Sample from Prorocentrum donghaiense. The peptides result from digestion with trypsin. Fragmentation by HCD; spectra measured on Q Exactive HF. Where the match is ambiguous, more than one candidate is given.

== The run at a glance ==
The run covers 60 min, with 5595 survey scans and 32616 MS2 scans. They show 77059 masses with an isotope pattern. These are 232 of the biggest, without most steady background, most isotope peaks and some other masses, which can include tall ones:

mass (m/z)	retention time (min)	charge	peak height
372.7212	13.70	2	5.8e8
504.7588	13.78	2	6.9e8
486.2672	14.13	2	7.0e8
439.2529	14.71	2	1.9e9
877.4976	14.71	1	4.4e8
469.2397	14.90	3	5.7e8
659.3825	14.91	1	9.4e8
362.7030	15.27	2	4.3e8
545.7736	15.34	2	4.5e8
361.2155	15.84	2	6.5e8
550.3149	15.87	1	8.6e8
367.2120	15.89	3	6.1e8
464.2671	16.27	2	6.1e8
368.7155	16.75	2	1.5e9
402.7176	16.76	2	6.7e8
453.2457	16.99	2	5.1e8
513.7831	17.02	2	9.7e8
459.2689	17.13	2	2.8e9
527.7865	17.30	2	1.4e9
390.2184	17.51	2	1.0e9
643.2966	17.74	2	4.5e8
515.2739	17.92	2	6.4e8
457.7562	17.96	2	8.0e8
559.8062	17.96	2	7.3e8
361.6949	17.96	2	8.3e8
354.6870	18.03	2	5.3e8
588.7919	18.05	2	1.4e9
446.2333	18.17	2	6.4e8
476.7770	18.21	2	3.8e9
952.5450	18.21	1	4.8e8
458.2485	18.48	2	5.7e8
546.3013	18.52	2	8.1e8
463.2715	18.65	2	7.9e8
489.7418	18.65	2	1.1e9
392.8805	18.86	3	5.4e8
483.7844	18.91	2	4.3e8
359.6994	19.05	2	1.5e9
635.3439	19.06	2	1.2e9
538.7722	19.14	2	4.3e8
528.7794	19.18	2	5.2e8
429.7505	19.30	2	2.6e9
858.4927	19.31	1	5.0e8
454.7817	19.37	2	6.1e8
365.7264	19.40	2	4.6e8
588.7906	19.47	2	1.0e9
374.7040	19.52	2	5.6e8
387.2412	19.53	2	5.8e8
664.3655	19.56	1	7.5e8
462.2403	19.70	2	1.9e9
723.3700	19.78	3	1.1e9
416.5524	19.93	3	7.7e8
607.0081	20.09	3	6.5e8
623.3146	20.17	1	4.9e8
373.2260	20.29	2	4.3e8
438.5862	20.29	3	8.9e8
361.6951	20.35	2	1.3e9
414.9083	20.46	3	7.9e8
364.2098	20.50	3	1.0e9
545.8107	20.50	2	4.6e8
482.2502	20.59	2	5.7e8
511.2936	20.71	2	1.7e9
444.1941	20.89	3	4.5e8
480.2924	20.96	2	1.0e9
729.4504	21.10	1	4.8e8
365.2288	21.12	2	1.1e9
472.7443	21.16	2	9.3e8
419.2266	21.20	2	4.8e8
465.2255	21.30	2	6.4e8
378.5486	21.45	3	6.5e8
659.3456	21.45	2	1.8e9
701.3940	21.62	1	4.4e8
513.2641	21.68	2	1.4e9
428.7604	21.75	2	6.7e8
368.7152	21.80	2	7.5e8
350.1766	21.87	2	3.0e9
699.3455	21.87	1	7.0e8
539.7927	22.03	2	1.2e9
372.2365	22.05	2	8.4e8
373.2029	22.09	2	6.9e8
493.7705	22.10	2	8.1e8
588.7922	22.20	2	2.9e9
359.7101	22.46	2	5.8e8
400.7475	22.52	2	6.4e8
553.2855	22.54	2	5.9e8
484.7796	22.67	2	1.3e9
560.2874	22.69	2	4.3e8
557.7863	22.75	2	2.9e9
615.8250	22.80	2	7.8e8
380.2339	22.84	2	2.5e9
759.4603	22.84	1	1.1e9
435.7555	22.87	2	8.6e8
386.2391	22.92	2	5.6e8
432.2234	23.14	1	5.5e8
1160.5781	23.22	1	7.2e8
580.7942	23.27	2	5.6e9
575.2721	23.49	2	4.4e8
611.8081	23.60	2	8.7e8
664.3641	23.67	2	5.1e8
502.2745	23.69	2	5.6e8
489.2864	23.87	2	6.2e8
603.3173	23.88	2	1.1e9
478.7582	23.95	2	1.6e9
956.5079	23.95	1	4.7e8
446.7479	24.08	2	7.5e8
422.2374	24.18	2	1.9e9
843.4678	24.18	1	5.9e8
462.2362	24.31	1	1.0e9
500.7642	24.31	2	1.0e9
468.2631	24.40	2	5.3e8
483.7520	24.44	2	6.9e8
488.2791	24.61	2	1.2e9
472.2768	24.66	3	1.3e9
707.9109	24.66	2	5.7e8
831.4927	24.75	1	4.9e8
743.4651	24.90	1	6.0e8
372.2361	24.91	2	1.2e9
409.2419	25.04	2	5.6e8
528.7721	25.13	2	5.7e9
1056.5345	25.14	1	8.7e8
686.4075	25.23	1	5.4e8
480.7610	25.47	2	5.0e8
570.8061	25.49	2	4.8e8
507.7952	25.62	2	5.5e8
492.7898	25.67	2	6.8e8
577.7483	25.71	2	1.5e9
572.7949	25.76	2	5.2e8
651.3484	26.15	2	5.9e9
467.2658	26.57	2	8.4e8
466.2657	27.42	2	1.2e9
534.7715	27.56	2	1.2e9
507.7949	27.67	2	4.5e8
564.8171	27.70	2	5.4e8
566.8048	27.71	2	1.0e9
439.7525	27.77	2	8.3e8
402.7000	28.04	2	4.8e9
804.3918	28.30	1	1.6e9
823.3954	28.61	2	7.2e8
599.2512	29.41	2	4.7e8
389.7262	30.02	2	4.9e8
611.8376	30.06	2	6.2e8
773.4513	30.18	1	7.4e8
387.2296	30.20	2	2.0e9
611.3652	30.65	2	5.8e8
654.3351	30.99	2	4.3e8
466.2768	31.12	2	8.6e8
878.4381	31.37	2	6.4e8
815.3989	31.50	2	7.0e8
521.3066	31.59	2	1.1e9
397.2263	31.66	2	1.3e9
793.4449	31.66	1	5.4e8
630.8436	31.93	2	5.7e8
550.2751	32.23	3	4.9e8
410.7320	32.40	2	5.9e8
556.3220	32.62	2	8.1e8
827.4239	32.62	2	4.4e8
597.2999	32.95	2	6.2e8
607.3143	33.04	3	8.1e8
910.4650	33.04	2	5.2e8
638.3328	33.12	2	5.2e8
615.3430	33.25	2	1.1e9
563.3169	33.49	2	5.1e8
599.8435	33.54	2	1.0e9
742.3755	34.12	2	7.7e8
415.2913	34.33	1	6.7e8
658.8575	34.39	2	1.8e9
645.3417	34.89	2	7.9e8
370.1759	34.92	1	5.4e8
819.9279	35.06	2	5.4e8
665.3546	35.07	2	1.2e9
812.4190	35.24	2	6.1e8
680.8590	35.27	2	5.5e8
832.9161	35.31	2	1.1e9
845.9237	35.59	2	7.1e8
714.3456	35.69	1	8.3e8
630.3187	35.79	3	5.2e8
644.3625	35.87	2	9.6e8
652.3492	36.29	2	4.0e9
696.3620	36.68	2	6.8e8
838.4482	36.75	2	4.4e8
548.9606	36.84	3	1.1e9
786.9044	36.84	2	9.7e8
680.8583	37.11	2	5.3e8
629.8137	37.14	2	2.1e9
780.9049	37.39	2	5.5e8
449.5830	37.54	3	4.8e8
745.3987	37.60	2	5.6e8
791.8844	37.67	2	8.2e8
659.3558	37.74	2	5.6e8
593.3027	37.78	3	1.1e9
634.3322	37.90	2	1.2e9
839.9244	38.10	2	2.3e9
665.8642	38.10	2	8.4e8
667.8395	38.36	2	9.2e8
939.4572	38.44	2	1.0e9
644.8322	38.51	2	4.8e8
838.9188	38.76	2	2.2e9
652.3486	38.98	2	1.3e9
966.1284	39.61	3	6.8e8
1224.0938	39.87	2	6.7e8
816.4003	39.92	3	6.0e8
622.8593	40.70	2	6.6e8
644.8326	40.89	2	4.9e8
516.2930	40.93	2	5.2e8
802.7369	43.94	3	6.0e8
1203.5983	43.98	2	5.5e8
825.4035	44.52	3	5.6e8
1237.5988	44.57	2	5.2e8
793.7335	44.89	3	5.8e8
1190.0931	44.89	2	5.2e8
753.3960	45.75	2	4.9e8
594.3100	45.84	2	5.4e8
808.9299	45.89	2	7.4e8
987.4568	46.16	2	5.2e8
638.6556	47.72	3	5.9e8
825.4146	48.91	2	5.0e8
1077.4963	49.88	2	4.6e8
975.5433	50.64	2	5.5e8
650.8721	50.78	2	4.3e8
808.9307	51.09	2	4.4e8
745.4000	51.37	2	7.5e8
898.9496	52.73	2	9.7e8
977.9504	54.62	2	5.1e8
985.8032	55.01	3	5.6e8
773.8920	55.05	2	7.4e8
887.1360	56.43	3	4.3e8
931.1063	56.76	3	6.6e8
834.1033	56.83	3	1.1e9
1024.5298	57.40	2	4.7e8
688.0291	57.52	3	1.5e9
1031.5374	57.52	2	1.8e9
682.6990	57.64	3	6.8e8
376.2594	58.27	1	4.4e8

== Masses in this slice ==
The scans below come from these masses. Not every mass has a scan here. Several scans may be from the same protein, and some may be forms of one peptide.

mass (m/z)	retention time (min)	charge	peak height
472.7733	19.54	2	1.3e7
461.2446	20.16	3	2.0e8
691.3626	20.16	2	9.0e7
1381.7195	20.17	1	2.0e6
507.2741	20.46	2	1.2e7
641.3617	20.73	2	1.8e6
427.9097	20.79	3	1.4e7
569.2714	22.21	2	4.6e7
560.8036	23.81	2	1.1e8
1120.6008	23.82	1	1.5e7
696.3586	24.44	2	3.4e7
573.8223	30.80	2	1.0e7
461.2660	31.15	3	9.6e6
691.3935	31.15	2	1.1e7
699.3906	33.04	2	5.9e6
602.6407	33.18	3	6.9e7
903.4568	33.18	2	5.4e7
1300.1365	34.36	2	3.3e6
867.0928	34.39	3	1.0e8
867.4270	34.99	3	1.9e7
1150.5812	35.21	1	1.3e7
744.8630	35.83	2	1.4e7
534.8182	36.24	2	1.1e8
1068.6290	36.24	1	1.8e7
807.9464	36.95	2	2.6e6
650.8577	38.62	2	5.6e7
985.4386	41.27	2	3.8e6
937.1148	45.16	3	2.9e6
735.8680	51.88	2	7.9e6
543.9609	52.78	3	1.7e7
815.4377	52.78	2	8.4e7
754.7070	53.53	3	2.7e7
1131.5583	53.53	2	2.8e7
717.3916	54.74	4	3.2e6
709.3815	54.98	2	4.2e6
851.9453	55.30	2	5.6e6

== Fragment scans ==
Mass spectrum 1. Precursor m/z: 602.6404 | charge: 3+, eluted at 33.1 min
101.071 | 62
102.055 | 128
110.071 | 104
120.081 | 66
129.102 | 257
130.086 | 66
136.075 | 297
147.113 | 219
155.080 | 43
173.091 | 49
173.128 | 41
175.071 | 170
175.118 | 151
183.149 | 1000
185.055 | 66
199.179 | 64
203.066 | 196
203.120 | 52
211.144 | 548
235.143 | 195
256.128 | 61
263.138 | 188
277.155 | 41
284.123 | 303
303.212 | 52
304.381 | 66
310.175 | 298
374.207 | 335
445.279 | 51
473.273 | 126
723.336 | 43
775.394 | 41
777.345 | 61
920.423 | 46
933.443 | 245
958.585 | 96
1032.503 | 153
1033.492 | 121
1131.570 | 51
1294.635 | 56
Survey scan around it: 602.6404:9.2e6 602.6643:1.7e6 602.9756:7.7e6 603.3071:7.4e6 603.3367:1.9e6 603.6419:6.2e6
Top candidate: DSVPIYVVGVNHSEYK
Confidence: 0.99
Source protein: Glyceraldehyde-3-phosphate dehydrogenase (PCOR1329_LOCUS39799, A0ABN9TLY5, Prorocentrum cordatum)
Interpreted peaks: 147.113 = y1+, 310.175 = y2+, 777.345 = y6+, 933.443 = y8+, 1032.503 = y9+, 1131.570 = y10+, 1294.635 = y11+, 203.066 = b2+, 129.102 = y1-H2O+, 130.086 = y1-NH3+, 185.055 = b2-H2O+, 284.123 = b3-H2O+, 175.071 = a2+, 374.207 = int PIY, 473.273 = int VPIY, 102.055 = immonium E, 110.071 = immonium H, 136.075 = immonium Y

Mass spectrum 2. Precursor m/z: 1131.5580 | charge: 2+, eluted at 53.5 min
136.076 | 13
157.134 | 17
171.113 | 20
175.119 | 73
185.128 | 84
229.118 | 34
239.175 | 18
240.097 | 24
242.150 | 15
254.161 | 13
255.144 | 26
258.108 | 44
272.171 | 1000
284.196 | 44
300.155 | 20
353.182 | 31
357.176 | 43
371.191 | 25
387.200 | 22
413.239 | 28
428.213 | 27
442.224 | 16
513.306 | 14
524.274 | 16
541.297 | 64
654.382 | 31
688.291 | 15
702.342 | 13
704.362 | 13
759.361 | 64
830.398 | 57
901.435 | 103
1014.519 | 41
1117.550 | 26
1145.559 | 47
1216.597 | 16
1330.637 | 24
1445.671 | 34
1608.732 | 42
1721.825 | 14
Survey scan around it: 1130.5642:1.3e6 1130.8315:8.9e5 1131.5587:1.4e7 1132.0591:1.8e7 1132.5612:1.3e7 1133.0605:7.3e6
Top candidate: IAVEQLYDNAMIAAGSLDDPR
Confidence: 0.99
Source protein: Molecular chaperone HtpG (PCOR1329_LOCUS49356, A0ABN9UKI9, Prorocentrum cordatum)
Interpreted peaks: 175.119 = y1+, 272.171 = y2+, 387.200 = y3+, 702.342 = y6+, 759.361 = y7+, 830.398 = y8+, 901.435 = y9+, 1014.519 = y10+, 1145.559 = y11+, 1216.597 = y12+, 1330.637 = y13+, 1445.671 = y14+, 1608.732 = y15+, 1721.825 = y16+, 185.128 = b2+, 284.196 = b3+, 413.239 = b4+, 541.297 = b5+, 654.382 = b6+, 1117.550 = b10+, 254.161 = y2-H2O+, 255.144 = y2-NH3+, 524.274 = b5-NH3+, 157.134 = a2+, 513.306 = a5+, 171.113 = int AV, 229.118 = int VE, 240.097 = int EQ-H2O, 242.150 = int QL, 258.108 = int EQ, 300.155 = int AVE, 353.182 = int EQL-H2O, 357.176 = int VEQ, 371.191 = int EQL, 428.213 = int AVEQ, 136.076 = immonium Y

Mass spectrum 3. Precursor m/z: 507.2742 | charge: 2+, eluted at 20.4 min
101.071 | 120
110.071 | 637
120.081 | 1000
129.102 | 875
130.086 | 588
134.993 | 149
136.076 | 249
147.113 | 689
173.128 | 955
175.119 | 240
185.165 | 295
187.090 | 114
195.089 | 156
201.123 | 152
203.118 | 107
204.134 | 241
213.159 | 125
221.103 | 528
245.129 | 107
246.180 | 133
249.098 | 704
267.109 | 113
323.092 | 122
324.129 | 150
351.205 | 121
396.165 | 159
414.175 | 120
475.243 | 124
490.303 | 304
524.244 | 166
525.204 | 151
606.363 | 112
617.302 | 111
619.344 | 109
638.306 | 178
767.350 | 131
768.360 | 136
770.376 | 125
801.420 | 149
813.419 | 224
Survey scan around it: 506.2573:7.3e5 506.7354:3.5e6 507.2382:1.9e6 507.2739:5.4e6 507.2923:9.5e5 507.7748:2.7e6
Top candidate: SLGHEPFVK
Confidence: 0.99
Source protein: GOST seven transmembrane domain-containing protein (PCOR1329_LOCUS58445, A0ABN9VLV5, Prorocentrum cordatum)
Interpreted peaks: 147.113 = y1+, 246.180 = y2+, 490.303 = y4+, 619.344 = y5+, 813.419 = y7+, 201.123 = b2+, 524.244 = b5+, 768.360 = b7+, 129.102 = y1-H2O+, 130.086 = y1-NH3+, 173.128 = a2+, 195.089 = int GH, 245.129 = int PF, 249.098 = int HE-H2O, 267.109 = int HE, 324.129 = int GHE, 110.071 = immonium H, 120.081 = immonium F

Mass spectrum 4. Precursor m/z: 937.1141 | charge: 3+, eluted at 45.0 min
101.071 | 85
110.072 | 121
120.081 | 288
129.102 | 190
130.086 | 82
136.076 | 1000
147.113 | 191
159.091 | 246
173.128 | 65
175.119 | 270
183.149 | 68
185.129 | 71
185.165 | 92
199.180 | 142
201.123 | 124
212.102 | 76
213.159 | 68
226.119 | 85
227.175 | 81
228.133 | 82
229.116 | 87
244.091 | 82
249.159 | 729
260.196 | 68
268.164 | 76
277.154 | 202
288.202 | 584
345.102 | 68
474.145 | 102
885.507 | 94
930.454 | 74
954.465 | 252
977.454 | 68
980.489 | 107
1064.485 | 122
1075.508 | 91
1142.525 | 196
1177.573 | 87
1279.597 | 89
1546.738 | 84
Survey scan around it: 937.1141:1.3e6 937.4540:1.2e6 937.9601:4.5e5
Top candidate: YLNDN(deam)EVAATGLGPLHGMPQYYDLR isolated at M+1
Confidence: 0.45
Also possible: YLN(deam)DNEVAATGLGPLHGMPQYYDLR isolated at M+1 - 0.40
Source protein: Mitochondrial-processing peptidase subunit beta (PCOR1329_LOCUS14155, A0ABN9T019, Prorocentrum cordatum)
Interpreted peaks (top candidate): 175.119 = y1+, 288.202 = y2+, 954.465 = y7+, 1142.525 = y9+, 1279.597 = y10+, 1546.738 = y13+, 980.489 = y18++, 277.154 = b2+, 249.159 = a2+, 201.123 = int EV-CO, 226.119 = int PQ, 228.133 = int LN, 229.116 = int EV, 268.164 = int LGP, 345.102 = int NDN(deam), 474.145 = int NDN(deam)E, 101.071 = immonium Q, 110.072 = immonium H, 136.076 = immonium Y

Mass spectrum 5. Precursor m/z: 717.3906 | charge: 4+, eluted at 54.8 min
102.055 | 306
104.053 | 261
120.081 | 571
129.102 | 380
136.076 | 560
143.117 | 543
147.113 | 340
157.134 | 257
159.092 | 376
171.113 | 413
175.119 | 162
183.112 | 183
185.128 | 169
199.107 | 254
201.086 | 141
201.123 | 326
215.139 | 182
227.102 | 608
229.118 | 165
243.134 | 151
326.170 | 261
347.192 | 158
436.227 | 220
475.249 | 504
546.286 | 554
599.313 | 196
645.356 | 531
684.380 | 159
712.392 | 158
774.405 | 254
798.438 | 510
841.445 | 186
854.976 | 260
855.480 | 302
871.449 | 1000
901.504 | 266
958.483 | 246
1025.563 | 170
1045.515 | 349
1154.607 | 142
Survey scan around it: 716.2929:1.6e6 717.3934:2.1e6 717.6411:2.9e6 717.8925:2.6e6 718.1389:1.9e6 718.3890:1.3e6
Top candidate: not identified

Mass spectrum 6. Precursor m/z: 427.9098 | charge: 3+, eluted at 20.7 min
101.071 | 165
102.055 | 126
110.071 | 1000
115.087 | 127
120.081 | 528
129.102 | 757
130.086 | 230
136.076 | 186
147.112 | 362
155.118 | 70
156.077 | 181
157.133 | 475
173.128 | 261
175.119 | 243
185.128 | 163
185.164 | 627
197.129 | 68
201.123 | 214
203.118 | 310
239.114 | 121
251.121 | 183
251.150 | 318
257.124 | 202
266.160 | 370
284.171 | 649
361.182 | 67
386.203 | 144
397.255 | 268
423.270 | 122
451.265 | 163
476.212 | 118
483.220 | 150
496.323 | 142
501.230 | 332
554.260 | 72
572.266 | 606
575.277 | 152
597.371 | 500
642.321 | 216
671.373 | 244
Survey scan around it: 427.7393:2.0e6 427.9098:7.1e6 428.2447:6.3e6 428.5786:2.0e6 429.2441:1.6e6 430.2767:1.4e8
Top candidate: KGAEDAITVLHK
Confidence: 0.99
Source protein: RRM domain-containing protein (PCOR1329_LOCUS81872, A0ABN9Y2A3, Prorocentrum cordatum)
Interpreted peaks: 147.112 = y1+, 284.171 = y2+, 397.255 = y3+, 496.323 = y4+, 597.371 = y5+, 386.203 = b4+, 501.230 = b5+, 251.121 = b5++, 572.266 = b6+, 129.102 = y1-H2O+, 130.086 = y1-NH3+, 266.160 = y2-H2O+, 120.081 = b3-H2O++, 483.220 = b5-H2O+, 554.260 = b6-H2O+, 157.133 = int AI-CO, 173.128 = int TV-CO, 185.128 = int AI, 201.123 = int TV, 251.150 = int LH, 451.265 = int TVLH, 102.055 = immonium E, 110.071 = immonium H

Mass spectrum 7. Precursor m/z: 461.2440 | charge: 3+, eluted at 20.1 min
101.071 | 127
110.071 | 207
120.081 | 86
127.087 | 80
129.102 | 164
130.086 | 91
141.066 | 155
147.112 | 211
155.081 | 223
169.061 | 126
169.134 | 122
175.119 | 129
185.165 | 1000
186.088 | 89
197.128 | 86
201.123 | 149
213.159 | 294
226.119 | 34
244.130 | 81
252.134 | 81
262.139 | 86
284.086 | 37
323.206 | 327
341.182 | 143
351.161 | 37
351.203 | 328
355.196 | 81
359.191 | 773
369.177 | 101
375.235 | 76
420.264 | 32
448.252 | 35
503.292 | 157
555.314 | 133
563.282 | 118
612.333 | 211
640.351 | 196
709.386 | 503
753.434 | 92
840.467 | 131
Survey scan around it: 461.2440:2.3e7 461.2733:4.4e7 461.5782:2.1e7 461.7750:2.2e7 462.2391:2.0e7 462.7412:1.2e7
Top candidate: ANDLQSLHQTVR
Confidence: 0.99
Source protein: Superoxide dismutase (PCOR1329_LOCUS57460, A0ABN9VJ71, Prorocentrum cordatum)
Interpreted peaks: 175.119 = y1+, 375.235 = y3+, 503.292 = y4+, 640.351 = y5+, 753.434 = y6+, 840.467 = y7+, 186.088 = b2+, 169.061 = b2-NH3+, 284.086 = b3-NH3+, 101.071 = immonium Q, 110.071 = immonium H

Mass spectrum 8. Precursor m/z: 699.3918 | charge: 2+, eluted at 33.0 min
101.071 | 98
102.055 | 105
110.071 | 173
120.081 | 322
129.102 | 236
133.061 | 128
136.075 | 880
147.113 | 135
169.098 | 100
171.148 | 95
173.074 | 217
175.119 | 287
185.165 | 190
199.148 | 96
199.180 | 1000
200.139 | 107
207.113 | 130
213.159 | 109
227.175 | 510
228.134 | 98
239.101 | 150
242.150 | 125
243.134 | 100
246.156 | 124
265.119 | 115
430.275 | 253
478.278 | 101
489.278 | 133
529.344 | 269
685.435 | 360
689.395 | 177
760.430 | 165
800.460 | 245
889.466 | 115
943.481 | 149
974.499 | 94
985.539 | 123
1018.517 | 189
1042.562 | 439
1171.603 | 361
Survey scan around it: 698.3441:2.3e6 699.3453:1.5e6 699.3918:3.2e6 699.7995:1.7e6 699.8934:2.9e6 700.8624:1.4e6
Top candidate: LLEGGQDGVVALAR
Confidence: 0.99
Source protein: Uncharacterized protein (PCOR1329_LOCUS3880, A0ABN9PN03, Prorocentrum cordatum)
Interpreted peaks: 175.119 = y1+, 246.156 = y2+, 430.275 = y4+, 529.344 = y5+, 685.435 = y7+, 800.460 = y8+, 985.539 = y10+, 1042.562 = y11+, 1171.603 = y12+, 227.175 = b2+, 199.180 = a2+, 243.134 = int LE, 101.071 = immonium Q, 102.055 = immonium E

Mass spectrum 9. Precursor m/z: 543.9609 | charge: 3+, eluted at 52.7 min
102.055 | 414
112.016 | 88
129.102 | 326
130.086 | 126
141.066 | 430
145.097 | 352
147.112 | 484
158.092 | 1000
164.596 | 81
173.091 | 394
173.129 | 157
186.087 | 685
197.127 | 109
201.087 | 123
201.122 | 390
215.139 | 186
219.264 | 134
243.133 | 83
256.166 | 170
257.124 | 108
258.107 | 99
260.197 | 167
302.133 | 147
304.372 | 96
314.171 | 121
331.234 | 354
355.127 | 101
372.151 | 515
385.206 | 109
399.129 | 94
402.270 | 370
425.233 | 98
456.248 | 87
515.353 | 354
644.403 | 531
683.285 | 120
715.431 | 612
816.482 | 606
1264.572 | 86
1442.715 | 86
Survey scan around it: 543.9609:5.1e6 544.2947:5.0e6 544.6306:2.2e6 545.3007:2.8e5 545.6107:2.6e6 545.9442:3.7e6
Top candidate: NAADIESLTAEIAALK
Confidence: 0.99
Source protein: Uncharacterized protein (PCOR1329_LOCUS36823, A0ABN9T960, Prorocentrum cordatum)
Interpreted peaks: 147.112 = y1+, 260.197 = y2+, 331.234 = y3+, 402.270 = y4+, 515.353 = y5+, 644.403 = y6+, 715.431 = y7+, 816.482 = y8+, 186.087 = b2+, 257.124 = b3+, 372.151 = b4+, 129.102 = y1-H2O+, 130.086 = y1-NH3+, 355.127 = b4-NH3+, 158.092 = a2+, 145.097 = int TA-CO, 173.091 = int TA, 173.129 = int SL-CO, 197.127 = int LT-H2O, 201.087 = int AE, 201.122 = int SL, 215.139 = int LT, 243.133 = int IE, 256.166 = int IAA, 258.107 = int AAD, 302.133 = int TAE, 314.171 = int AEI, 385.206 = int AEIA, 102.055 = immonium E

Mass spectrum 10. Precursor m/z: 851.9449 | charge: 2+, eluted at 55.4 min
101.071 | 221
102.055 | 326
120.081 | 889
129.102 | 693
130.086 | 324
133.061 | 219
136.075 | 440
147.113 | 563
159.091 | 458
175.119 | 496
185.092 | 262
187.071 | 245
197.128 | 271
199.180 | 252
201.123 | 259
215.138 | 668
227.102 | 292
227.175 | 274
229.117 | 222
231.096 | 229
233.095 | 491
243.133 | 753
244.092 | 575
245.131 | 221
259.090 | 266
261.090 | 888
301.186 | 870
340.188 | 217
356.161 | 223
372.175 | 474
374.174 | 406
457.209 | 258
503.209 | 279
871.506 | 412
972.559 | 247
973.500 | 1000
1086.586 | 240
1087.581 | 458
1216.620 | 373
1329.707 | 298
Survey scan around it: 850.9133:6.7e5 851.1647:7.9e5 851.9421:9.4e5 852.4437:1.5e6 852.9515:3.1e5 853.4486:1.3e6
Top candidate: no reliable match

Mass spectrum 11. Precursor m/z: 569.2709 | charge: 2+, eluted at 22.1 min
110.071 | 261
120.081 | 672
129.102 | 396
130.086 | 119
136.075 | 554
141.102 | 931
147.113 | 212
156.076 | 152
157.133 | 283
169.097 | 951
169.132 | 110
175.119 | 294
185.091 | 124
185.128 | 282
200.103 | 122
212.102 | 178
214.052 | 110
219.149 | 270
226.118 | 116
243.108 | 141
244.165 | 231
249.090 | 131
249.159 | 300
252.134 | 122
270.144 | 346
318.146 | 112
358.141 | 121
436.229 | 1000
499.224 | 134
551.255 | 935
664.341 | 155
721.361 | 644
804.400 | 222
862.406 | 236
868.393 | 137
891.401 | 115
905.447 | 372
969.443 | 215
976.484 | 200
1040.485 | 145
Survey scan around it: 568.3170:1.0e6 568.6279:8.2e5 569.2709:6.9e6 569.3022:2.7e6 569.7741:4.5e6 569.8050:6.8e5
Top candidate: PATM(ox)GIN(deam)GFGR
Confidence: 0.99
Source protein: Glyceraldehyde-3-phosphate dehydrogenase (PCOR1329_LOCUS39799, A0ABN9TLY5, Prorocentrum cordatum)
Interpreted peaks: 175.119 = y1+, 436.229 = y4+, 551.255 = y5+, 664.341 = y6+, 721.361 = y7+, 868.393 = y8+, 969.443 = y9+, 1040.485 = y10+, 169.097 = b2+, 270.144 = b3+, 804.400 = y8-CH4SO+, 905.447 = y9-CH4SO+, 976.484 = y10-CH4SO+, 252.134 = b3-H2O+, 141.102 = a2+, 249.090 = int TM(ox), 318.146 = int M(ox)GI, 120.081 = immonium F

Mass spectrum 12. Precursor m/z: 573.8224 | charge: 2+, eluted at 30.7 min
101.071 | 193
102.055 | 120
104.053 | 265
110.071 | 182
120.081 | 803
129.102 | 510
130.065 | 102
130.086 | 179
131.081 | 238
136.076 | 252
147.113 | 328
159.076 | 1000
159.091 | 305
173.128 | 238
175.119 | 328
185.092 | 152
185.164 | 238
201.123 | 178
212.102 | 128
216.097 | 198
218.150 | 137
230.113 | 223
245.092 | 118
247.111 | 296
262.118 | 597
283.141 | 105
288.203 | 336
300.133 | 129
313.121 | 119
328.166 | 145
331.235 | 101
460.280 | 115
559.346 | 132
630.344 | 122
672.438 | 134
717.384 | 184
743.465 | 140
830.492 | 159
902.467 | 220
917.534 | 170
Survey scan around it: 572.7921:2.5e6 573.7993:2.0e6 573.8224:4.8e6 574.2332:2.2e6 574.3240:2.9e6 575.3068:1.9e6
Top candidate: TGASSALVELAK
Confidence: 0.99
Source protein: Uncharacterized protein (PCOR1329_LOCUS36823, A0ABN9T960, Prorocentrum cordatum)
Interpreted peaks: 147.113 = y1+, 218.150 = y2+, 331.235 = y3+, 460.280 = y4+, 559.346 = y5+, 672.438 = y6+, 743.465 = y7+, 830.492 = y8+, 917.534 = y9+, 159.076 = b2+, 230.113 = b3+, 129.102 = y1-H2O+, 130.086 = y1-NH3+, 201.123 = y2-NH3+, 212.102 = b3-H2O+, 131.081 = a2+, 216.097 = int GAS, 102.055 = immonium E

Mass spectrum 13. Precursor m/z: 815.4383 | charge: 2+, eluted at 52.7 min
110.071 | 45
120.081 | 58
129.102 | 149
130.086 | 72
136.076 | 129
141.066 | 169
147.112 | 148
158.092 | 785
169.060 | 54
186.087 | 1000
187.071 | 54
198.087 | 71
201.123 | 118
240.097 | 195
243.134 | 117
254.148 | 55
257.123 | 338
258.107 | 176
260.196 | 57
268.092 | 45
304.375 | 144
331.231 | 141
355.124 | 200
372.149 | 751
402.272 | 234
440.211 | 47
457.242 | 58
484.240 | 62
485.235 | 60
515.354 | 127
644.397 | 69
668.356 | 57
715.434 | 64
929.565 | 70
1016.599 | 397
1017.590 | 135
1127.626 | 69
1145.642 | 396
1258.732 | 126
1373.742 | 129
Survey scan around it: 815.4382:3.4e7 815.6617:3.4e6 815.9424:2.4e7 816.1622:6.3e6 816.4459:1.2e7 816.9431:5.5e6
Same neutral mass as scan 9, in a different charge state and at about the same time. Shared peaks include scan 9's b4+, y1+, y2+, y3+, y4+, y5+, y6+ and y7+.
Top candidate: NAADIESLTAEIAALK
Confidence: 0.99
Source protein: Uncharacterized protein (PCOR1329_LOCUS36823, A0ABN9T960, Prorocentrum cordatum)
Interpreted peaks: 147.112 = y1+, 260.196 = y2+, 331.231 = y3+, 402.272 = y4+, 515.354 = y5+, 644.397 = y6+, 715.434 = y7+, 929.565 = y9+, 1016.599 = y10+, 1145.642 = y11+, 1258.732 = y12+, 1373.742 = y13+, 186.087 = b2+, 257.123 = b3+, 372.149 = b4+, 485.235 = b5+, 129.102 = y1-H2O+, 130.086 = y1-NH3+, 1127.626 = y11-H2O+, 169.060 = b2-NH3+, 240.097 = b3-NH3+, 355.124 = b4-NH3+, 158.092 = a2+, 457.242 = a5+, 187.071 = int AD, 201.123 = int SL, 243.134 = int IE, 258.107 = int AAD

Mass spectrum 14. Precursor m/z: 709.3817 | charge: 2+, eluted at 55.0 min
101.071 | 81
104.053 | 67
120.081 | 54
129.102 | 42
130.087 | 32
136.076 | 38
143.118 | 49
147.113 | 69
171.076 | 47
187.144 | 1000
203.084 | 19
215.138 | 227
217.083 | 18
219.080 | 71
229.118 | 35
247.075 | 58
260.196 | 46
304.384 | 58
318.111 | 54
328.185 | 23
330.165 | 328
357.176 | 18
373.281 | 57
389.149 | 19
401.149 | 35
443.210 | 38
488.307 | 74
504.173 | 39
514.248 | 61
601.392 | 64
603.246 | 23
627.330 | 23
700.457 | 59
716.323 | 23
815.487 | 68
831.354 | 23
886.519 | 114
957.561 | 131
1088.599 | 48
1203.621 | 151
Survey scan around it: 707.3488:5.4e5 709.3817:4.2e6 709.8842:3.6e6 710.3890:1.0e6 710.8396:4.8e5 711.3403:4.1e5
Top candidate: TLDMAADVLDILK
Confidence: 0.99
Source protein: pyruvate, water dikinase (PCOR1329_LOCUS41123, A0ABN9TR41, Prorocentrum cordatum)
Interpreted peaks: 147.113 = y1+, 260.196 = y2+, 373.281 = y3+, 488.307 = y4+, 601.392 = y5+, 700.457 = y6+, 815.487 = y7+, 886.519 = y8+, 957.561 = y9+, 1088.599 = y10+, 1203.621 = y11+, 215.138 = b2+, 330.165 = b3+, 129.102 = y1-H2O+, 130.087 = y1-NH3+, 187.144 = a2+, 203.084 = int MA, 219.080 = int DM-CO, 229.118 = int LD, 247.075 = int DM, 318.111 = int DMA, 328.185 = int DVL, 357.176 = int AADV, 389.149 = int DMAA, 443.210 = int DVLD, 104.053 = immonium M

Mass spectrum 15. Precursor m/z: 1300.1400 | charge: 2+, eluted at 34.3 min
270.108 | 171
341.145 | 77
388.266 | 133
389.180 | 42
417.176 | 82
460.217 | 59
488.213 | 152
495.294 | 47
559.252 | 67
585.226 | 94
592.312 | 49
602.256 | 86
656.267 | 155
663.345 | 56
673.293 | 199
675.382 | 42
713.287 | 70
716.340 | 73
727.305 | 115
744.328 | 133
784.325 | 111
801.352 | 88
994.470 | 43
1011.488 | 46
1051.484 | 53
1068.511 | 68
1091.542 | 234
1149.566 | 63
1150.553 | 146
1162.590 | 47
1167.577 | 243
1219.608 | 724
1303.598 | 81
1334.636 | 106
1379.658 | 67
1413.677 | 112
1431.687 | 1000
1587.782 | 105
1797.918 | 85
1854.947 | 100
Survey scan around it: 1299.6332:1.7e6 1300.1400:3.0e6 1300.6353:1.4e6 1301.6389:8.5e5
Top candidate: APGDFANAGPLGVPNGAPSM(ox)TSAEARK
Confidence: 0.90
Source protein: Uncharacterized protein (PCOR1329_LOCUS47124, A0ABN9UBU8, Prorocentrum cordatum)
Interpreted peaks: 341.145 = b4+, 488.213 = b5+, 559.252 = b6+, 673.293 = b7+, 744.328 = b8+, 801.352 = b9+, 1011.488 = b11+, 1068.511 = b12+, 1167.577 = b13+, 656.267 = b7-NH3+, 727.305 = b8-NH3+, 784.325 = b9-NH3+, 994.470 = b11-NH3+, 1051.484 = b12-NH3+, 1149.566 = b13-H2O+, 1150.553 = b13-NH3+, 460.217 = a5+, 716.340 = a8+, 270.108 = int PGD, 417.176 = int PGDF, 602.256 = int PGDFAN

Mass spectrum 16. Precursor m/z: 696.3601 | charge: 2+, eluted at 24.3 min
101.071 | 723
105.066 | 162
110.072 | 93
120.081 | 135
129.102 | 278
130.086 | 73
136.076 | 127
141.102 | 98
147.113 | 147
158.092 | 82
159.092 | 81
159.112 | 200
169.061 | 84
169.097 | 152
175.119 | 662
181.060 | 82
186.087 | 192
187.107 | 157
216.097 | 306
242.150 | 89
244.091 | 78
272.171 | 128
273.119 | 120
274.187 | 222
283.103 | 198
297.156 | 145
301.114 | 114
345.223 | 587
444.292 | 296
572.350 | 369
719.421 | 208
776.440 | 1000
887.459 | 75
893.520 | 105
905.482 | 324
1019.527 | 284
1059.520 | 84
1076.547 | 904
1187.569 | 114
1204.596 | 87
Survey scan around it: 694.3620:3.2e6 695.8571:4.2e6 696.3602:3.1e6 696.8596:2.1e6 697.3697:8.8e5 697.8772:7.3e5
Top candidate: VSQGNEGFQVAVR isolated at M+1
Confidence: 0.99
Source protein: pyruvate, water dikinase (PCOR1329_LOCUS41123, A0ABN9TR41, Prorocentrum cordatum)
Interpreted peaks: 175.119 = y1+, 274.187 = y2+, 345.223 = y3+, 444.292 = y4+, 572.350 = y5+, 719.421 = y6+, 776.440 = y7+, 905.482 = y8+, 1019.527 = y9+, 1076.547 = y10+, 1204.596 = y11+, 187.107 = b2+, 158.092 = y1-NH3+, 1059.520 = y10-NH3+, 1187.569 = y11-NH3+, 169.097 = b2-H2O+, 297.156 = b3-H2O+, 159.112 = a2+, 186.087 = int QG, 216.097 = int SQ, 244.091 = int NE, 273.119 = int SQG, 283.103 = int GNE-H2O, 301.114 = int GNE, 101.071 = immonium Q, 120.081 = immonium F

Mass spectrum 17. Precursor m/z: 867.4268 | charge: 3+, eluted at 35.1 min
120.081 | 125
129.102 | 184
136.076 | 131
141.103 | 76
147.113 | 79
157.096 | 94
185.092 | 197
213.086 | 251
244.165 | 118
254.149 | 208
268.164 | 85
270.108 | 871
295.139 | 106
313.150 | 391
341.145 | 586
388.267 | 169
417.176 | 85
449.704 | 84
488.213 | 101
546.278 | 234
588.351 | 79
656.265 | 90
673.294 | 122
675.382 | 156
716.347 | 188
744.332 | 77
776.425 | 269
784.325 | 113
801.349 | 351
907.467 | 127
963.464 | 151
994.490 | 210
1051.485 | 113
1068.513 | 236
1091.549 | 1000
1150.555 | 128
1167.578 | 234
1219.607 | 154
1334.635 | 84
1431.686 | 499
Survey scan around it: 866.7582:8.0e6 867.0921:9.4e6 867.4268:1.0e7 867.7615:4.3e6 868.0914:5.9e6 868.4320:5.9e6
Top candidate: APGDFANAGPLGVPNGAPSM(ox)TSAEARK isolated at M+1
Confidence: 0.70
Also possible: PAGDFANAGPLGVPNGAPSM(ox)TSAEARK isolated at M+1 - 0.10
Source protein: Uncharacterized protein (PCOR1329_LOCUS47124, A0ABN9UBU8, Prorocentrum cordatum), if the peptide is right
Interpreted peaks (top candidate): 147.113 = y1+, 341.145 = b4+, 488.213 = b5+, 673.294 = b7+, 744.332 = b8+, 801.349 = b9+, 1068.513 = b12+, 1167.578 = b13+, 129.102 = y1-H2O+, 656.265 = b7-NH3+, 784.325 = b9-NH3+, 1051.485 = b12-NH3+, 1150.555 = b13-NH3+, 141.103 = a2+, 313.150 = a4+, 254.149 = int GVP, 268.164 = int GPL, 270.108 = int PGD, 417.176 = int PGDF, 120.081 = immonium F

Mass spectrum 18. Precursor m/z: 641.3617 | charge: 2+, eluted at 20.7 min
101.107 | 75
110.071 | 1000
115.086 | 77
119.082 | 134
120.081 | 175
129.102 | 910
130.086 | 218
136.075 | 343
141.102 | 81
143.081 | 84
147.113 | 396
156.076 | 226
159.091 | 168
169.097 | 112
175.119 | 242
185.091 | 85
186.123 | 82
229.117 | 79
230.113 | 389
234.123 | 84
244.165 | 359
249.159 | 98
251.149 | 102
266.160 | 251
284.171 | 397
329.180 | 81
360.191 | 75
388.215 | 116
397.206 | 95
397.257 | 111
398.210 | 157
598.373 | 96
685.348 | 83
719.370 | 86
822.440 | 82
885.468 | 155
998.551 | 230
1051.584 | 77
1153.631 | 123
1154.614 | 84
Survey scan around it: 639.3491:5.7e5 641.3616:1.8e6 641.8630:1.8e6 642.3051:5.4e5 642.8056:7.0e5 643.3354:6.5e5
Same neutral mass as scan 6, in a different charge state and at about the same time. The peaks in common include scan 6's y1+, y2+ and y3+.
Top candidate: KGAEDAITVLHK
Confidence: 0.99
Source protein: RRM domain-containing protein (PCOR1329_LOCUS81872, A0ABN9Y2A3, Prorocentrum cordatum)
Interpreted peaks: 147.113 = y1+, 284.171 = y2+, 397.257 = y3+, 1153.631 = y11+, 186.123 = b2+, 685.348 = b7+, 885.468 = b9+, 998.551 = b10+, 129.102 = y1-H2O+, 130.086 = y1-NH3+, 266.160 = y2-H2O+, 169.097 = b2-NH3+, 101.107 = a1+, 110.071 = immonium H

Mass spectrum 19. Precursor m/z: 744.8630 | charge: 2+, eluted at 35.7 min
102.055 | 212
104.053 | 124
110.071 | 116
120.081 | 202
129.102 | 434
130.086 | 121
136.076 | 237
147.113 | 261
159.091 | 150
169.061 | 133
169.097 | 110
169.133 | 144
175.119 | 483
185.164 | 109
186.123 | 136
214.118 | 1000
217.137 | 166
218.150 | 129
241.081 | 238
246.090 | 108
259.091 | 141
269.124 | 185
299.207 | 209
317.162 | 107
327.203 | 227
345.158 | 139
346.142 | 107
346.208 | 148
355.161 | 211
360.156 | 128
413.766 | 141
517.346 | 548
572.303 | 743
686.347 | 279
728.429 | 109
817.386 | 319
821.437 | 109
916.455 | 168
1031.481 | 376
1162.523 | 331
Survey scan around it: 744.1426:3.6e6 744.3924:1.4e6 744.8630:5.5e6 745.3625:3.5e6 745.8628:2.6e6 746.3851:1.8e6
Top candidate: GGVIMDVMNPEQAK
Confidence: 0.99
Source protein: pyridoxal 5'-phosphate synthase (glutamine hydrolyzing) (PCOR1329_LOCUS48270, A0ABN9UG76, Prorocentrum cordatum)
Interpreted peaks: 147.113 = y1+, 218.150 = y2+, 346.208 = y3+, 572.303 = y5+, 686.347 = y6+, 817.386 = y7+, 916.455 = y8+, 1031.481 = y9+, 1162.523 = y10+, 214.118 = b3+, 327.203 = b4+, 129.102 = y1-H2O+, 130.086 = y1-NH3+, 186.123 = a3+, 299.207 = a4+, 246.090 = int MN, 345.158 = int VMN, 346.142 = int MDV, 355.161 = int PEQ, 360.156 = int IMD, 102.055 = immonium E, 104.053 = immonium M

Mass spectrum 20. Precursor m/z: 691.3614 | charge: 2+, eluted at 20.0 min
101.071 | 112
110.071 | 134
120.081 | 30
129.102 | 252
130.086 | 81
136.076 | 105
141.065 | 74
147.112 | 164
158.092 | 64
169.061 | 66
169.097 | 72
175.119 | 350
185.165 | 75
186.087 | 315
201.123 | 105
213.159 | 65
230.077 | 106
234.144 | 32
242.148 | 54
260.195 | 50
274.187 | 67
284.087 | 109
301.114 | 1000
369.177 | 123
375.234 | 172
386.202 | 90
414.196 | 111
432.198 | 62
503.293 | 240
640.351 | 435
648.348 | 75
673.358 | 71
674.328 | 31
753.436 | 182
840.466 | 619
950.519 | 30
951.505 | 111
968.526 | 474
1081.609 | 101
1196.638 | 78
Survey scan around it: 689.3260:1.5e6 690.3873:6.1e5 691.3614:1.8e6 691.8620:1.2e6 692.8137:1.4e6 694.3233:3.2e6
Same neutral mass as scan 7, in a different charge state and at about the same time. Shared peaks include scan 7's b2+, y1+, y3+, y4+, y5+, y6+ and y7+.
Top candidate: ANDLQSLHQTVR
Confidence: 0.99
Source protein: Superoxide dismutase (PCOR1329_LOCUS57460, A0ABN9VJ71, Prorocentrum cordatum)
Interpreted peaks: 175.119 = y1+, 274.187 = y2+, 375.234 = y3+, 503.293 = y4+, 640.351 = y5+, 753.436 = y6+, 840.466 = y7+, 968.526 = y8+, 1081.609 = y9+, 1196.638 = y10+, 186.087 = b2+, 301.114 = b3+, 414.196 = b4+, 950.519 = y8-H2O+, 951.505 = y8-NH3+, 169.061 = b2-NH3+, 284.087 = b3-NH3+, 158.092 = a2+, 386.202 = a4+, 201.123 = int SL, 230.077 = int ND, 242.148 = int LQ, 101.071 = immonium Q, 110.071 = immonium H

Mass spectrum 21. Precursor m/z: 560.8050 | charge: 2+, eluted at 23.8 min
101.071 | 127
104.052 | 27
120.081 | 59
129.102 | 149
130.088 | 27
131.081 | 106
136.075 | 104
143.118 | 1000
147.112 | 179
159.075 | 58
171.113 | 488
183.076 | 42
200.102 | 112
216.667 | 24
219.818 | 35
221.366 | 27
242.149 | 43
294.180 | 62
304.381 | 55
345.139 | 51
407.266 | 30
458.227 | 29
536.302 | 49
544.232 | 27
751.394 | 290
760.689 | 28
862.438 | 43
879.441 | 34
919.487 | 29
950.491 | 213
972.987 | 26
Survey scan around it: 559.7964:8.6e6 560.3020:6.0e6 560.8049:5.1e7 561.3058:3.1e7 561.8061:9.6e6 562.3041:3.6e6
Top candidate: AVAQSQELFK
Confidence: 0.99
Source protein: Superoxide dismutase (PCOR1329_LOCUS57460, A0ABN9VJ71, Prorocentrum cordatum)
Interpreted peaks: 147.112 = y1+, 294.180 = y2+, 407.266 = y3+, 536.302 = y4+, 751.394 = y6+, 950.491 = y8+, 171.113 = b2+, 242.149 = b3+, 129.102 = y1-H2O+, 130.088 = y1-NH3+, 862.438 = y7-NH3+, 143.118 = a2+, 200.102 = int AQ, 345.139 = int SQE, 101.071 = immonium Q, 120.081 = immonium F

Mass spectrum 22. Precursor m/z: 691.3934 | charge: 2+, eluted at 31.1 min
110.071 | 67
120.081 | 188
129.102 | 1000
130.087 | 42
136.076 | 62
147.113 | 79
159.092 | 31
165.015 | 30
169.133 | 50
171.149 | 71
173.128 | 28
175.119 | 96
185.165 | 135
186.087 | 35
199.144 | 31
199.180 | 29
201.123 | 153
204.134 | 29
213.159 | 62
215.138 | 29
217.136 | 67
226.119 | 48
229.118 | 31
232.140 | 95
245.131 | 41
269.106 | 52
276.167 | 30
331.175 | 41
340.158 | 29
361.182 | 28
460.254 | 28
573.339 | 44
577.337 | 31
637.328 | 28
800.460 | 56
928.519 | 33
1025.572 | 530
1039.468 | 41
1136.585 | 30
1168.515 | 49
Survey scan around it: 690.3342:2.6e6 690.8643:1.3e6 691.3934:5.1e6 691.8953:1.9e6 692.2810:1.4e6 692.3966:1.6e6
Top candidate: DIKPQNILVDAR
Confidence: 0.99
Source protein: Protein kinase domain-containing protein (PCOR1329_LOCUS23009, A0ABN9RXM2, Prorocentrum cordatum)
Interpreted peaks: 175.119 = y1+, 361.182 = y3+, 460.254 = y4+, 573.339 = y5+, 800.460 = y7+, 928.519 = y8+, 1025.572 = y9+, 577.337 = y10++, 229.118 = b2+, 201.123 = a2+, 340.158 = int PQN

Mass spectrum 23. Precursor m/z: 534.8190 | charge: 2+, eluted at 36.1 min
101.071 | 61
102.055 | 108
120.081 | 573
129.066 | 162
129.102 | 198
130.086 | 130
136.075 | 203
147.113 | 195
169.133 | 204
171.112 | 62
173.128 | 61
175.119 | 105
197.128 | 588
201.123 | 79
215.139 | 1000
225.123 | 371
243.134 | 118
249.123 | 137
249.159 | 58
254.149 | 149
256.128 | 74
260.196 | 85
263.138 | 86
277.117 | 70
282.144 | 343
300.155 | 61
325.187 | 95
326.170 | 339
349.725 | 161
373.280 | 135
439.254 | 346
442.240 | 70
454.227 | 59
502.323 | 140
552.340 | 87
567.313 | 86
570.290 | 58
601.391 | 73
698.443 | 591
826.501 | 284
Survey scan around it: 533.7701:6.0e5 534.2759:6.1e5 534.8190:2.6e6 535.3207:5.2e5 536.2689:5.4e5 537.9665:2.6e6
Top candidate: EIGAPVELLK
Confidence: 0.99
Source protein: pyridoxal 5'-phosphate synthase (glutamine hydrolyzing) (PCOR1329_LOCUS48270, A0ABN9UG76, Prorocentrum cordatum)
Interpreted peaks: 147.113 = y1+, 260.196 = y2+, 373.280 = y3+, 502.323 = y4+, 601.391 = y5+, 698.443 = y6+, 349.725 = y6++, 826.501 = y8+, 243.134 = b2+, 300.155 = b3+, 567.313 = b6+, 129.102 = y1-H2O+, 130.086 = y1-NH3+, 225.123 = b2-H2O+, 282.144 = b3-H2O+, 102.055 = a1+, 215.139 = a2+, 101.071 = int GA-CO, 129.066 = int GA, 169.133 = int PV-CO, 171.112 = int IG, 197.128 = int PV, 325.187 = int GAPV, 326.170 = int PVE, 439.254 = int PVEL, 552.340 = int PVELL

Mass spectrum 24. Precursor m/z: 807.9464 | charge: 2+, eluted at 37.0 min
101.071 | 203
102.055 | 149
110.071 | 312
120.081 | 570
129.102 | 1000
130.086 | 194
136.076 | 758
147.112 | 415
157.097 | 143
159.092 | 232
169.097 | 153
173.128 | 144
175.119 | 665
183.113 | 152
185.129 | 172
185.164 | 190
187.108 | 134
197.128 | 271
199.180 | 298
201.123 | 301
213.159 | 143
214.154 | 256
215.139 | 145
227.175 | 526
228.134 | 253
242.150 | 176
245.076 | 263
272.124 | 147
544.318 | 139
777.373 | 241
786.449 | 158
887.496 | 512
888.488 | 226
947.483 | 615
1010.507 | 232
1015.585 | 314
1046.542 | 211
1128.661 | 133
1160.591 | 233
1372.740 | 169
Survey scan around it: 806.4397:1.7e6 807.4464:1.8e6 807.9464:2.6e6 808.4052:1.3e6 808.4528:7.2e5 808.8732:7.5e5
Top candidate: LLVQNVGLSAEVSER isolated at M+1
Confidence: 0.90
Source protein: histidine--tRNA ligase (PCOR1329_LOCUS71462, A0ABN9X0T0, Prorocentrum cordatum)
Interpreted peaks: 175.119 = y1+, 777.373 = y7+, 947.483 = y9+, 1046.542 = y10+, 1160.591 = y11+, 227.175 = b2+, 199.180 = a2+, 101.071 = immonium Q, 102.055 = immonium E

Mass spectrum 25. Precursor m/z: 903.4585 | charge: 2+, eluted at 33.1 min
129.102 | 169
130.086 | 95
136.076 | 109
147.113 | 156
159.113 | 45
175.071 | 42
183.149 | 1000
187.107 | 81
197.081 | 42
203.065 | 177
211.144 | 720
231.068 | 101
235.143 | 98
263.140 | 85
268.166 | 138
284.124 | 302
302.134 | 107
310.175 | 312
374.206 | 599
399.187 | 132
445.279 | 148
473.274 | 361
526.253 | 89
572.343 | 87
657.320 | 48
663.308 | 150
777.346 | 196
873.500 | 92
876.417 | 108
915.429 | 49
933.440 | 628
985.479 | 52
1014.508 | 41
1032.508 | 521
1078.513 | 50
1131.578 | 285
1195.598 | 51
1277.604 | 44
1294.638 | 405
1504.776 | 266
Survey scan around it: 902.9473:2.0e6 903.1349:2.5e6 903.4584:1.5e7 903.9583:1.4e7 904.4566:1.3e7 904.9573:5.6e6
The same neutral mass as scan 1, in a different charge state and at about the same time. The peaks in common include that scan's b2+, y1+, y2+, y6+, y8+, y9+, y10+ and y11+.
Top candidate: DSVPIYVVGVNHSEYK
Confidence: 0.99
Source protein: Glyceraldehyde-3-phosphate dehydrogenase (PCOR1329_LOCUS39799, A0ABN9TLY5, Prorocentrum cordatum)
Interpreted peaks: 147.113 = y1+, 310.175 = y2+, 526.253 = y4+, 663.308 = y5+, 777.346 = y6+, 876.417 = y7+, 933.440 = y8+, 1032.508 = y9+, 1131.578 = y10+, 1294.638 = y11+, 1504.776 = y13+, 203.065 = b2+, 302.134 = b3+, 399.187 = b4+, 129.102 = y1-H2O+, 130.086 = y1-NH3+, 915.429 = y8-H2O+, 1014.508 = y9-H2O+, 1277.604 = y11-NH3+, 284.124 = b3-H2O+, 657.320 = b6-H2O+, 175.071 = a2+, 159.113 = int SV-CO, 183.149 = int PI-CO, 187.107 = int SV, 211.144 = int PI, 235.143 = int YV-CO, 263.140 = int YV, 374.206 = int PIY, 473.274 = int VPIY, 572.343 = int PIYVV, 136.076 = immonium Y

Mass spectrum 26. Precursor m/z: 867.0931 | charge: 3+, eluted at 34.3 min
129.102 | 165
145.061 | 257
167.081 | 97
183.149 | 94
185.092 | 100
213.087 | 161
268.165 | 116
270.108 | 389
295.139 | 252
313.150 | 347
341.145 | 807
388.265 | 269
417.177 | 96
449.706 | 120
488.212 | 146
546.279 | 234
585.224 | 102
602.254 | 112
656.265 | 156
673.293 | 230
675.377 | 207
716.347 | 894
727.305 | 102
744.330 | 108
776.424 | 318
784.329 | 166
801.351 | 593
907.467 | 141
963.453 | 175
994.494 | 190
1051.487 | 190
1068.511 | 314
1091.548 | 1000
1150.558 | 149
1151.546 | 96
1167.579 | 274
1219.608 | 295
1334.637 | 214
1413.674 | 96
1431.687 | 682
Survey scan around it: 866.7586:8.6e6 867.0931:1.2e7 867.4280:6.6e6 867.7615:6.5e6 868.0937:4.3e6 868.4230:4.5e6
The same neutral mass as scan 15, at another charge and at about the same time. Recurring here: scan 15's b4+, b5+, b7+, b8+, b9+, b12+ and b13+.
Top candidate: APGDFANAGPLGVPNGAPSM(ox)TSAEARK
Confidence: 0.70
Also possible: PAGDFANAGPLGVPNGAPSM(ox)TSAEARK - 0.15
Source protein: Uncharacterized protein (PCOR1329_LOCUS47124, A0ABN9UBU8, Prorocentrum cordatum), if the peptide is right
Interpreted peaks (top candidate): 341.145 = b4+, 488.212 = b5+, 673.293 = b7+, 744.330 = b8+, 801.351 = b9+, 1068.511 = b12+, 1167.579 = b13+, 129.102 = y1-H2O+, 656.265 = b7-NH3+, 727.305 = b8-NH3+, 784.329 = b9-NH3+, 1051.487 = b12-NH3+, 1150.558 = b13-NH3+, 313.150 = a4+, 268.165 = int GPL, 270.108 = int PGD, 417.177 = int PGDF, 602.254 = int PGDFAN

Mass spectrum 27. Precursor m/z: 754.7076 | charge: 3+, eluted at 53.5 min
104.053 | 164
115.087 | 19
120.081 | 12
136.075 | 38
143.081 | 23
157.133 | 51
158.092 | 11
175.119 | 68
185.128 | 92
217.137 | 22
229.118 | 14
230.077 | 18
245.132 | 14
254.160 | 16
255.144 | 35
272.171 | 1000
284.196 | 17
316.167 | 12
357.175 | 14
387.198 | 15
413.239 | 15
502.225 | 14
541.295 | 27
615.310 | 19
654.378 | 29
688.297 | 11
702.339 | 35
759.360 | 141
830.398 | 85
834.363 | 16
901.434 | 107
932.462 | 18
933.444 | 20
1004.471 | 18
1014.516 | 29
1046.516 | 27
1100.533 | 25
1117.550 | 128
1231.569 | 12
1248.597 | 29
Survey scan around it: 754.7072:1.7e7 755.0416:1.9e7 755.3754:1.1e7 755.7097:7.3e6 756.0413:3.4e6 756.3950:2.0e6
The same neutral mass as scan 2, in a different charge state and at about the same time. Recurring here: scan 2's y1+, y2+, y3+, y6+, y7+, y8+, y9+ and y10+.
Top candidate: IAVEQLYDNAMIAAGSLDDPR
Confidence: 0.99
Source protein: Molecular chaperone HtpG (PCOR1329_LOCUS49356, A0ABN9UKI9, Prorocentrum cordatum)
Interpreted peaks: 175.119 = y1+, 272.171 = y2+, 387.198 = y3+, 502.225 = y4+, 615.310 = y5+, 702.339 = y6+, 759.360 = y7+, 830.398 = y8+, 901.434 = y9+, 1014.516 = y10+, 185.128 = b2+, 284.196 = b3+, 413.239 = b4+, 541.295 = b5+, 654.378 = b6+, 932.462 = b8+, 1046.516 = b9+, 1117.550 = b10+, 1248.597 = b11+, 158.092 = y1-NH3+, 254.160 = y2-H2O+, 255.144 = y2-NH3+, 1100.533 = b10-NH3+, 1231.569 = b11-NH3+, 157.133 = a2+, 115.087 = int AA-CO, 143.081 = int AA, 217.137 = int MI-CO, 229.118 = int VE, 230.077 = int DN, 245.132 = int MI, 316.167 = int AMI, 357.175 = int VEQ, 104.053 = immonium M, 136.075 = immonium Y

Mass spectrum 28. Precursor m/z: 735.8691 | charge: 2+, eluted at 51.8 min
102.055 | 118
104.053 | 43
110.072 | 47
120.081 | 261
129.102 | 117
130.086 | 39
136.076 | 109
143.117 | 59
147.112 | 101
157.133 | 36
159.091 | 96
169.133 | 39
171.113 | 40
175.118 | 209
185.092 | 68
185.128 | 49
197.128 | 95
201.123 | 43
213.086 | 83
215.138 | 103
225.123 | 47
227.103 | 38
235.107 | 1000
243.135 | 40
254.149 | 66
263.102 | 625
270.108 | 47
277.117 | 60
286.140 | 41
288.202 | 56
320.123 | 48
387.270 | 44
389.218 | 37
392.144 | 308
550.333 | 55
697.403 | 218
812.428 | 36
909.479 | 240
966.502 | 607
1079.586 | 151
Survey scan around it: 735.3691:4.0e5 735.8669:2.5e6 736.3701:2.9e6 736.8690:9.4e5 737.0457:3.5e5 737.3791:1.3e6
Top candidate: DFEIGPDFYVIR
Confidence: 0.99
Source protein: Peptidase A1 domain-containing protein (PCOR1329_LOCUS58432, A0ABN9VJ60, Prorocentrum cordatum)
Interpreted peaks: 175.118 = y1+, 288.202 = y2+, 387.270 = y3+, 550.333 = y4+, 697.403 = y5+, 812.428 = y6+, 909.479 = y7+, 966.502 = y8+, 1079.586 = y9+, 263.102 = b2+, 392.144 = b3+, 235.107 = a2+, 143.117 = int IG-CO, 171.113 = int IG, 185.092 = int PD-CO, 213.086 = int PD, 215.138 = int EI-CO, 225.123 = int EI-H2O, 243.135 = int EI, 270.108 = int GPD, 277.117 = int FE, 102.055 = immonium E, 120.081 = immonium F, 136.076 = immonium Y

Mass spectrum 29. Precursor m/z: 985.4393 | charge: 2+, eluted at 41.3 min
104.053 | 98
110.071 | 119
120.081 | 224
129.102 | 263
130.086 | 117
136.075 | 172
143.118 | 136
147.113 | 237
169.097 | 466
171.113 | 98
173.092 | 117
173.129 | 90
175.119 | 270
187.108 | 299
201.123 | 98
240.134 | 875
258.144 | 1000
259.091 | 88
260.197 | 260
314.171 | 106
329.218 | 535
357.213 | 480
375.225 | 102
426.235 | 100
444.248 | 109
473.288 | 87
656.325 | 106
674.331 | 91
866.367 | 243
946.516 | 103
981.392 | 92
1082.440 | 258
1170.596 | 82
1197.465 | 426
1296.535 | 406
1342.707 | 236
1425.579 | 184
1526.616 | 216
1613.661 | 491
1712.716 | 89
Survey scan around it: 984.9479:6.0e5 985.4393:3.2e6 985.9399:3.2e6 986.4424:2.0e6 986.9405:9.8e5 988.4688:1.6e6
Top candidate: EEMN(deam)SAHAYSMVMLDLK
Confidence: 0.55
Source protein: Uncharacterized protein (PCOR1329_LOCUS36823, A0ABN9T960, Prorocentrum cordatum), if the peptide is right
Interpreted peaks: 147.113 = y1+, 260.197 = y2+, 375.225 = y3+, 1170.596 = y10+, 259.091 = b2+, 129.102 = y1-H2O+, 130.086 = y1-NH3+, 357.213 = y3-H2O+, 104.053 = immonium M, 110.071 = immonium H, 136.075 = immonium Y

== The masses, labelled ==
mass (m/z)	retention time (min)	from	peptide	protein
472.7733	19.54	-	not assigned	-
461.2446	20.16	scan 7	ANDLQSLHQTVR	Superoxide dismutase (A0ABN9VJ71)
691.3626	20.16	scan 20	ANDLQSLHQTVR	Superoxide dismutase (A0ABN9VJ71)
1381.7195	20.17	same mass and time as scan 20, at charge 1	ANDLQSLHQTVR	Superoxide dismutase (A0ABN9VJ71)
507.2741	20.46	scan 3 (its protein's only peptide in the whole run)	SLGHEPFVK	GOST seven transmembrane domain-containing protein (A0ABN9VLV5) (rests on one peptide)
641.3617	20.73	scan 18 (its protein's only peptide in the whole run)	KGAEDAITVLHK	RRM domain-containing protein (A0ABN9Y2A3) (rests on one peptide)
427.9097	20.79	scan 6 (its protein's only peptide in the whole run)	KGAEDAITVLHK	RRM domain-containing protein (A0ABN9Y2A3) (rests on one peptide)
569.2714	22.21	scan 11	PATM(ox)GIN(deam)GFGR	Glyceraldehyde-3-phosphate dehydrogenase (A0ABN9TLY5)
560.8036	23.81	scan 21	AVAQSQELFK	Superoxide dismutase (A0ABN9VJ71)
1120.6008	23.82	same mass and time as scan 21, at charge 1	AVAQSQELFK	Superoxide dismutase (A0ABN9VJ71)
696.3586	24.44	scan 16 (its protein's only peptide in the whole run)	VSQGNEGFQVAVR isolated at M+1	pyruvate, water dikinase (A0ABN9TR41) (rests on one peptide)
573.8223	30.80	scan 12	TGASSALVELAK	Uncharacterized protein (A0ABN9T960)
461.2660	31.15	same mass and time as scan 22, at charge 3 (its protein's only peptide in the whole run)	DIKPQNILVDAR	Protein kinase domain-containing protein (A0ABN9RXM2) (rests on one peptide)
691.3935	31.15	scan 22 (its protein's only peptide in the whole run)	DIKPQNILVDAR	Protein kinase domain-containing protein (A0ABN9RXM2) (rests on one peptide)
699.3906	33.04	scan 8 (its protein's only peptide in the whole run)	LLEGGQDGVVALAR	Uncharacterized protein (A0ABN9PN03) (rests on one peptide)
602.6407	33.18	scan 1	DSVPIYVVGVNHSEYK	Glyceraldehyde-3-phosphate dehydrogenase (A0ABN9TLY5)
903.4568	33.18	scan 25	DSVPIYVVGVNHSEYK	Glyceraldehyde-3-phosphate dehydrogenase (A0ABN9TLY5)
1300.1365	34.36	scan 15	APGDFANAGPLGVPNGAPSM(ox)TSAEARK	Uncharacterized protein (A0ABN9UBU8)
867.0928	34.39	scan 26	APGDFANAGPLGVPNGAPSM(ox)TSAEARK (uncertain)	Uncharacterized protein (A0ABN9UBU8), if the peptide is right
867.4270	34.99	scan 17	APGDFANAGPLGVPNGAPSM(ox)TSAEARK isolated at M+1 (uncertain)	Uncharacterized protein (A0ABN9UBU8), if the peptide is right
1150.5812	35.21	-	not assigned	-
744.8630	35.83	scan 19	GGVIMDVMNPEQAK	pyridoxal 5'-phosphate synthase (glutamine hydrolyzing) (A0ABN9UG76)
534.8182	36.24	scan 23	EIGAPVELLK	pyridoxal 5'-phosphate synthase (glutamine hydrolyzing) (A0ABN9UG76)
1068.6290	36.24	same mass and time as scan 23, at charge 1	EIGAPVELLK	pyridoxal 5'-phosphate synthase (glutamine hydrolyzing) (A0ABN9UG76)
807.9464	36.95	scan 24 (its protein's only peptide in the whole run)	LLVQNVGLSAEVSER isolated at M+1	histidine--tRNA ligase (A0ABN9X0T0) (rests on one peptide)
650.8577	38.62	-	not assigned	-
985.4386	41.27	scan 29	EEMN(deam)SAHAYSMVMLDLK (uncertain)	Uncharacterized protein (A0ABN9T960), if the peptide is right
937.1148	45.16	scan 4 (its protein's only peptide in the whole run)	YLNDN(deam)EVAATGLGPLHGMPQYYDLR isolated at M+1 (uncertain)	Mitochondrial-processing peptidase subunit beta (A0ABN9T019) (rests on one peptide)
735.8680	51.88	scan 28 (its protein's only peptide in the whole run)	DFEIGPDFYVIR	Peptidase A1 domain-containing protein (A0ABN9VJ60) (rests on one peptide)
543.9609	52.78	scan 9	NAADIESLTAEIAALK	Uncharacterized protein (A0ABN9T960)
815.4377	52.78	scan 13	NAADIESLTAEIAALK	Uncharacterized protein (A0ABN9T960)
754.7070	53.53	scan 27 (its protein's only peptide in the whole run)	IAVEQLYDNAMIAAGSLDDPR	Molecular chaperone HtpG (A0ABN9UKI9) (rests on one peptide)
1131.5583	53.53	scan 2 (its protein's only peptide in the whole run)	IAVEQLYDNAMIAAGSLDDPR	Molecular chaperone HtpG (A0ABN9UKI9) (rests on one peptide)
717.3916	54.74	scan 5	not assigned	-
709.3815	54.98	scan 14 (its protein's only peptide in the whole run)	TLDMAADVLDILK	pyruvate, water dikinase (A0ABN9TR41) (rests on one peptide)
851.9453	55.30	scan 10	not assigned	-

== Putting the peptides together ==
- Scans 1, 11 and 25: 2 peptides of Glyceraldehyde-3-phosphate dehydrogenase (PCOR1329_LOCUS39799, A0ABN9TLY5, Prorocentrum cordatum). These scans cover residues 2-12 and 130-145 of its 343 residues.
- Scans 7, 20 and 21: 2 peptides of Superoxide dismutase (PCOR1329_LOCUS57460, A0ABN9VJ71, Prorocentrum cordatum). These scans cover residues 67-88 of its 165 residues.
- Scans 9, 12 and 13: 2 peptides of Uncharacterized protein (PCOR1329_LOCUS36823, A0ABN9T960, Prorocentrum cordatum). These scans cover residues 119-134 and 201-212 of its 762 residues. Scan 29 may belong here too.
- Scans 14 and 16: 2 peptides of pyruvate, water dikinase (PCOR1329_LOCUS41123, A0ABN9TR41, Prorocentrum cordatum). These scans cover residues 250-262 and 783-795 of its 926 residues.
- Scans 19 and 23: 2 peptides of pyridoxal 5'-phosphate synthase (glutamine hydrolyzing) (PCOR1329_LOCUS48270, A0ABN9UG76, Prorocentrum cordatum). These scans cover residues 25-38 and 194-203 of its 322 residues.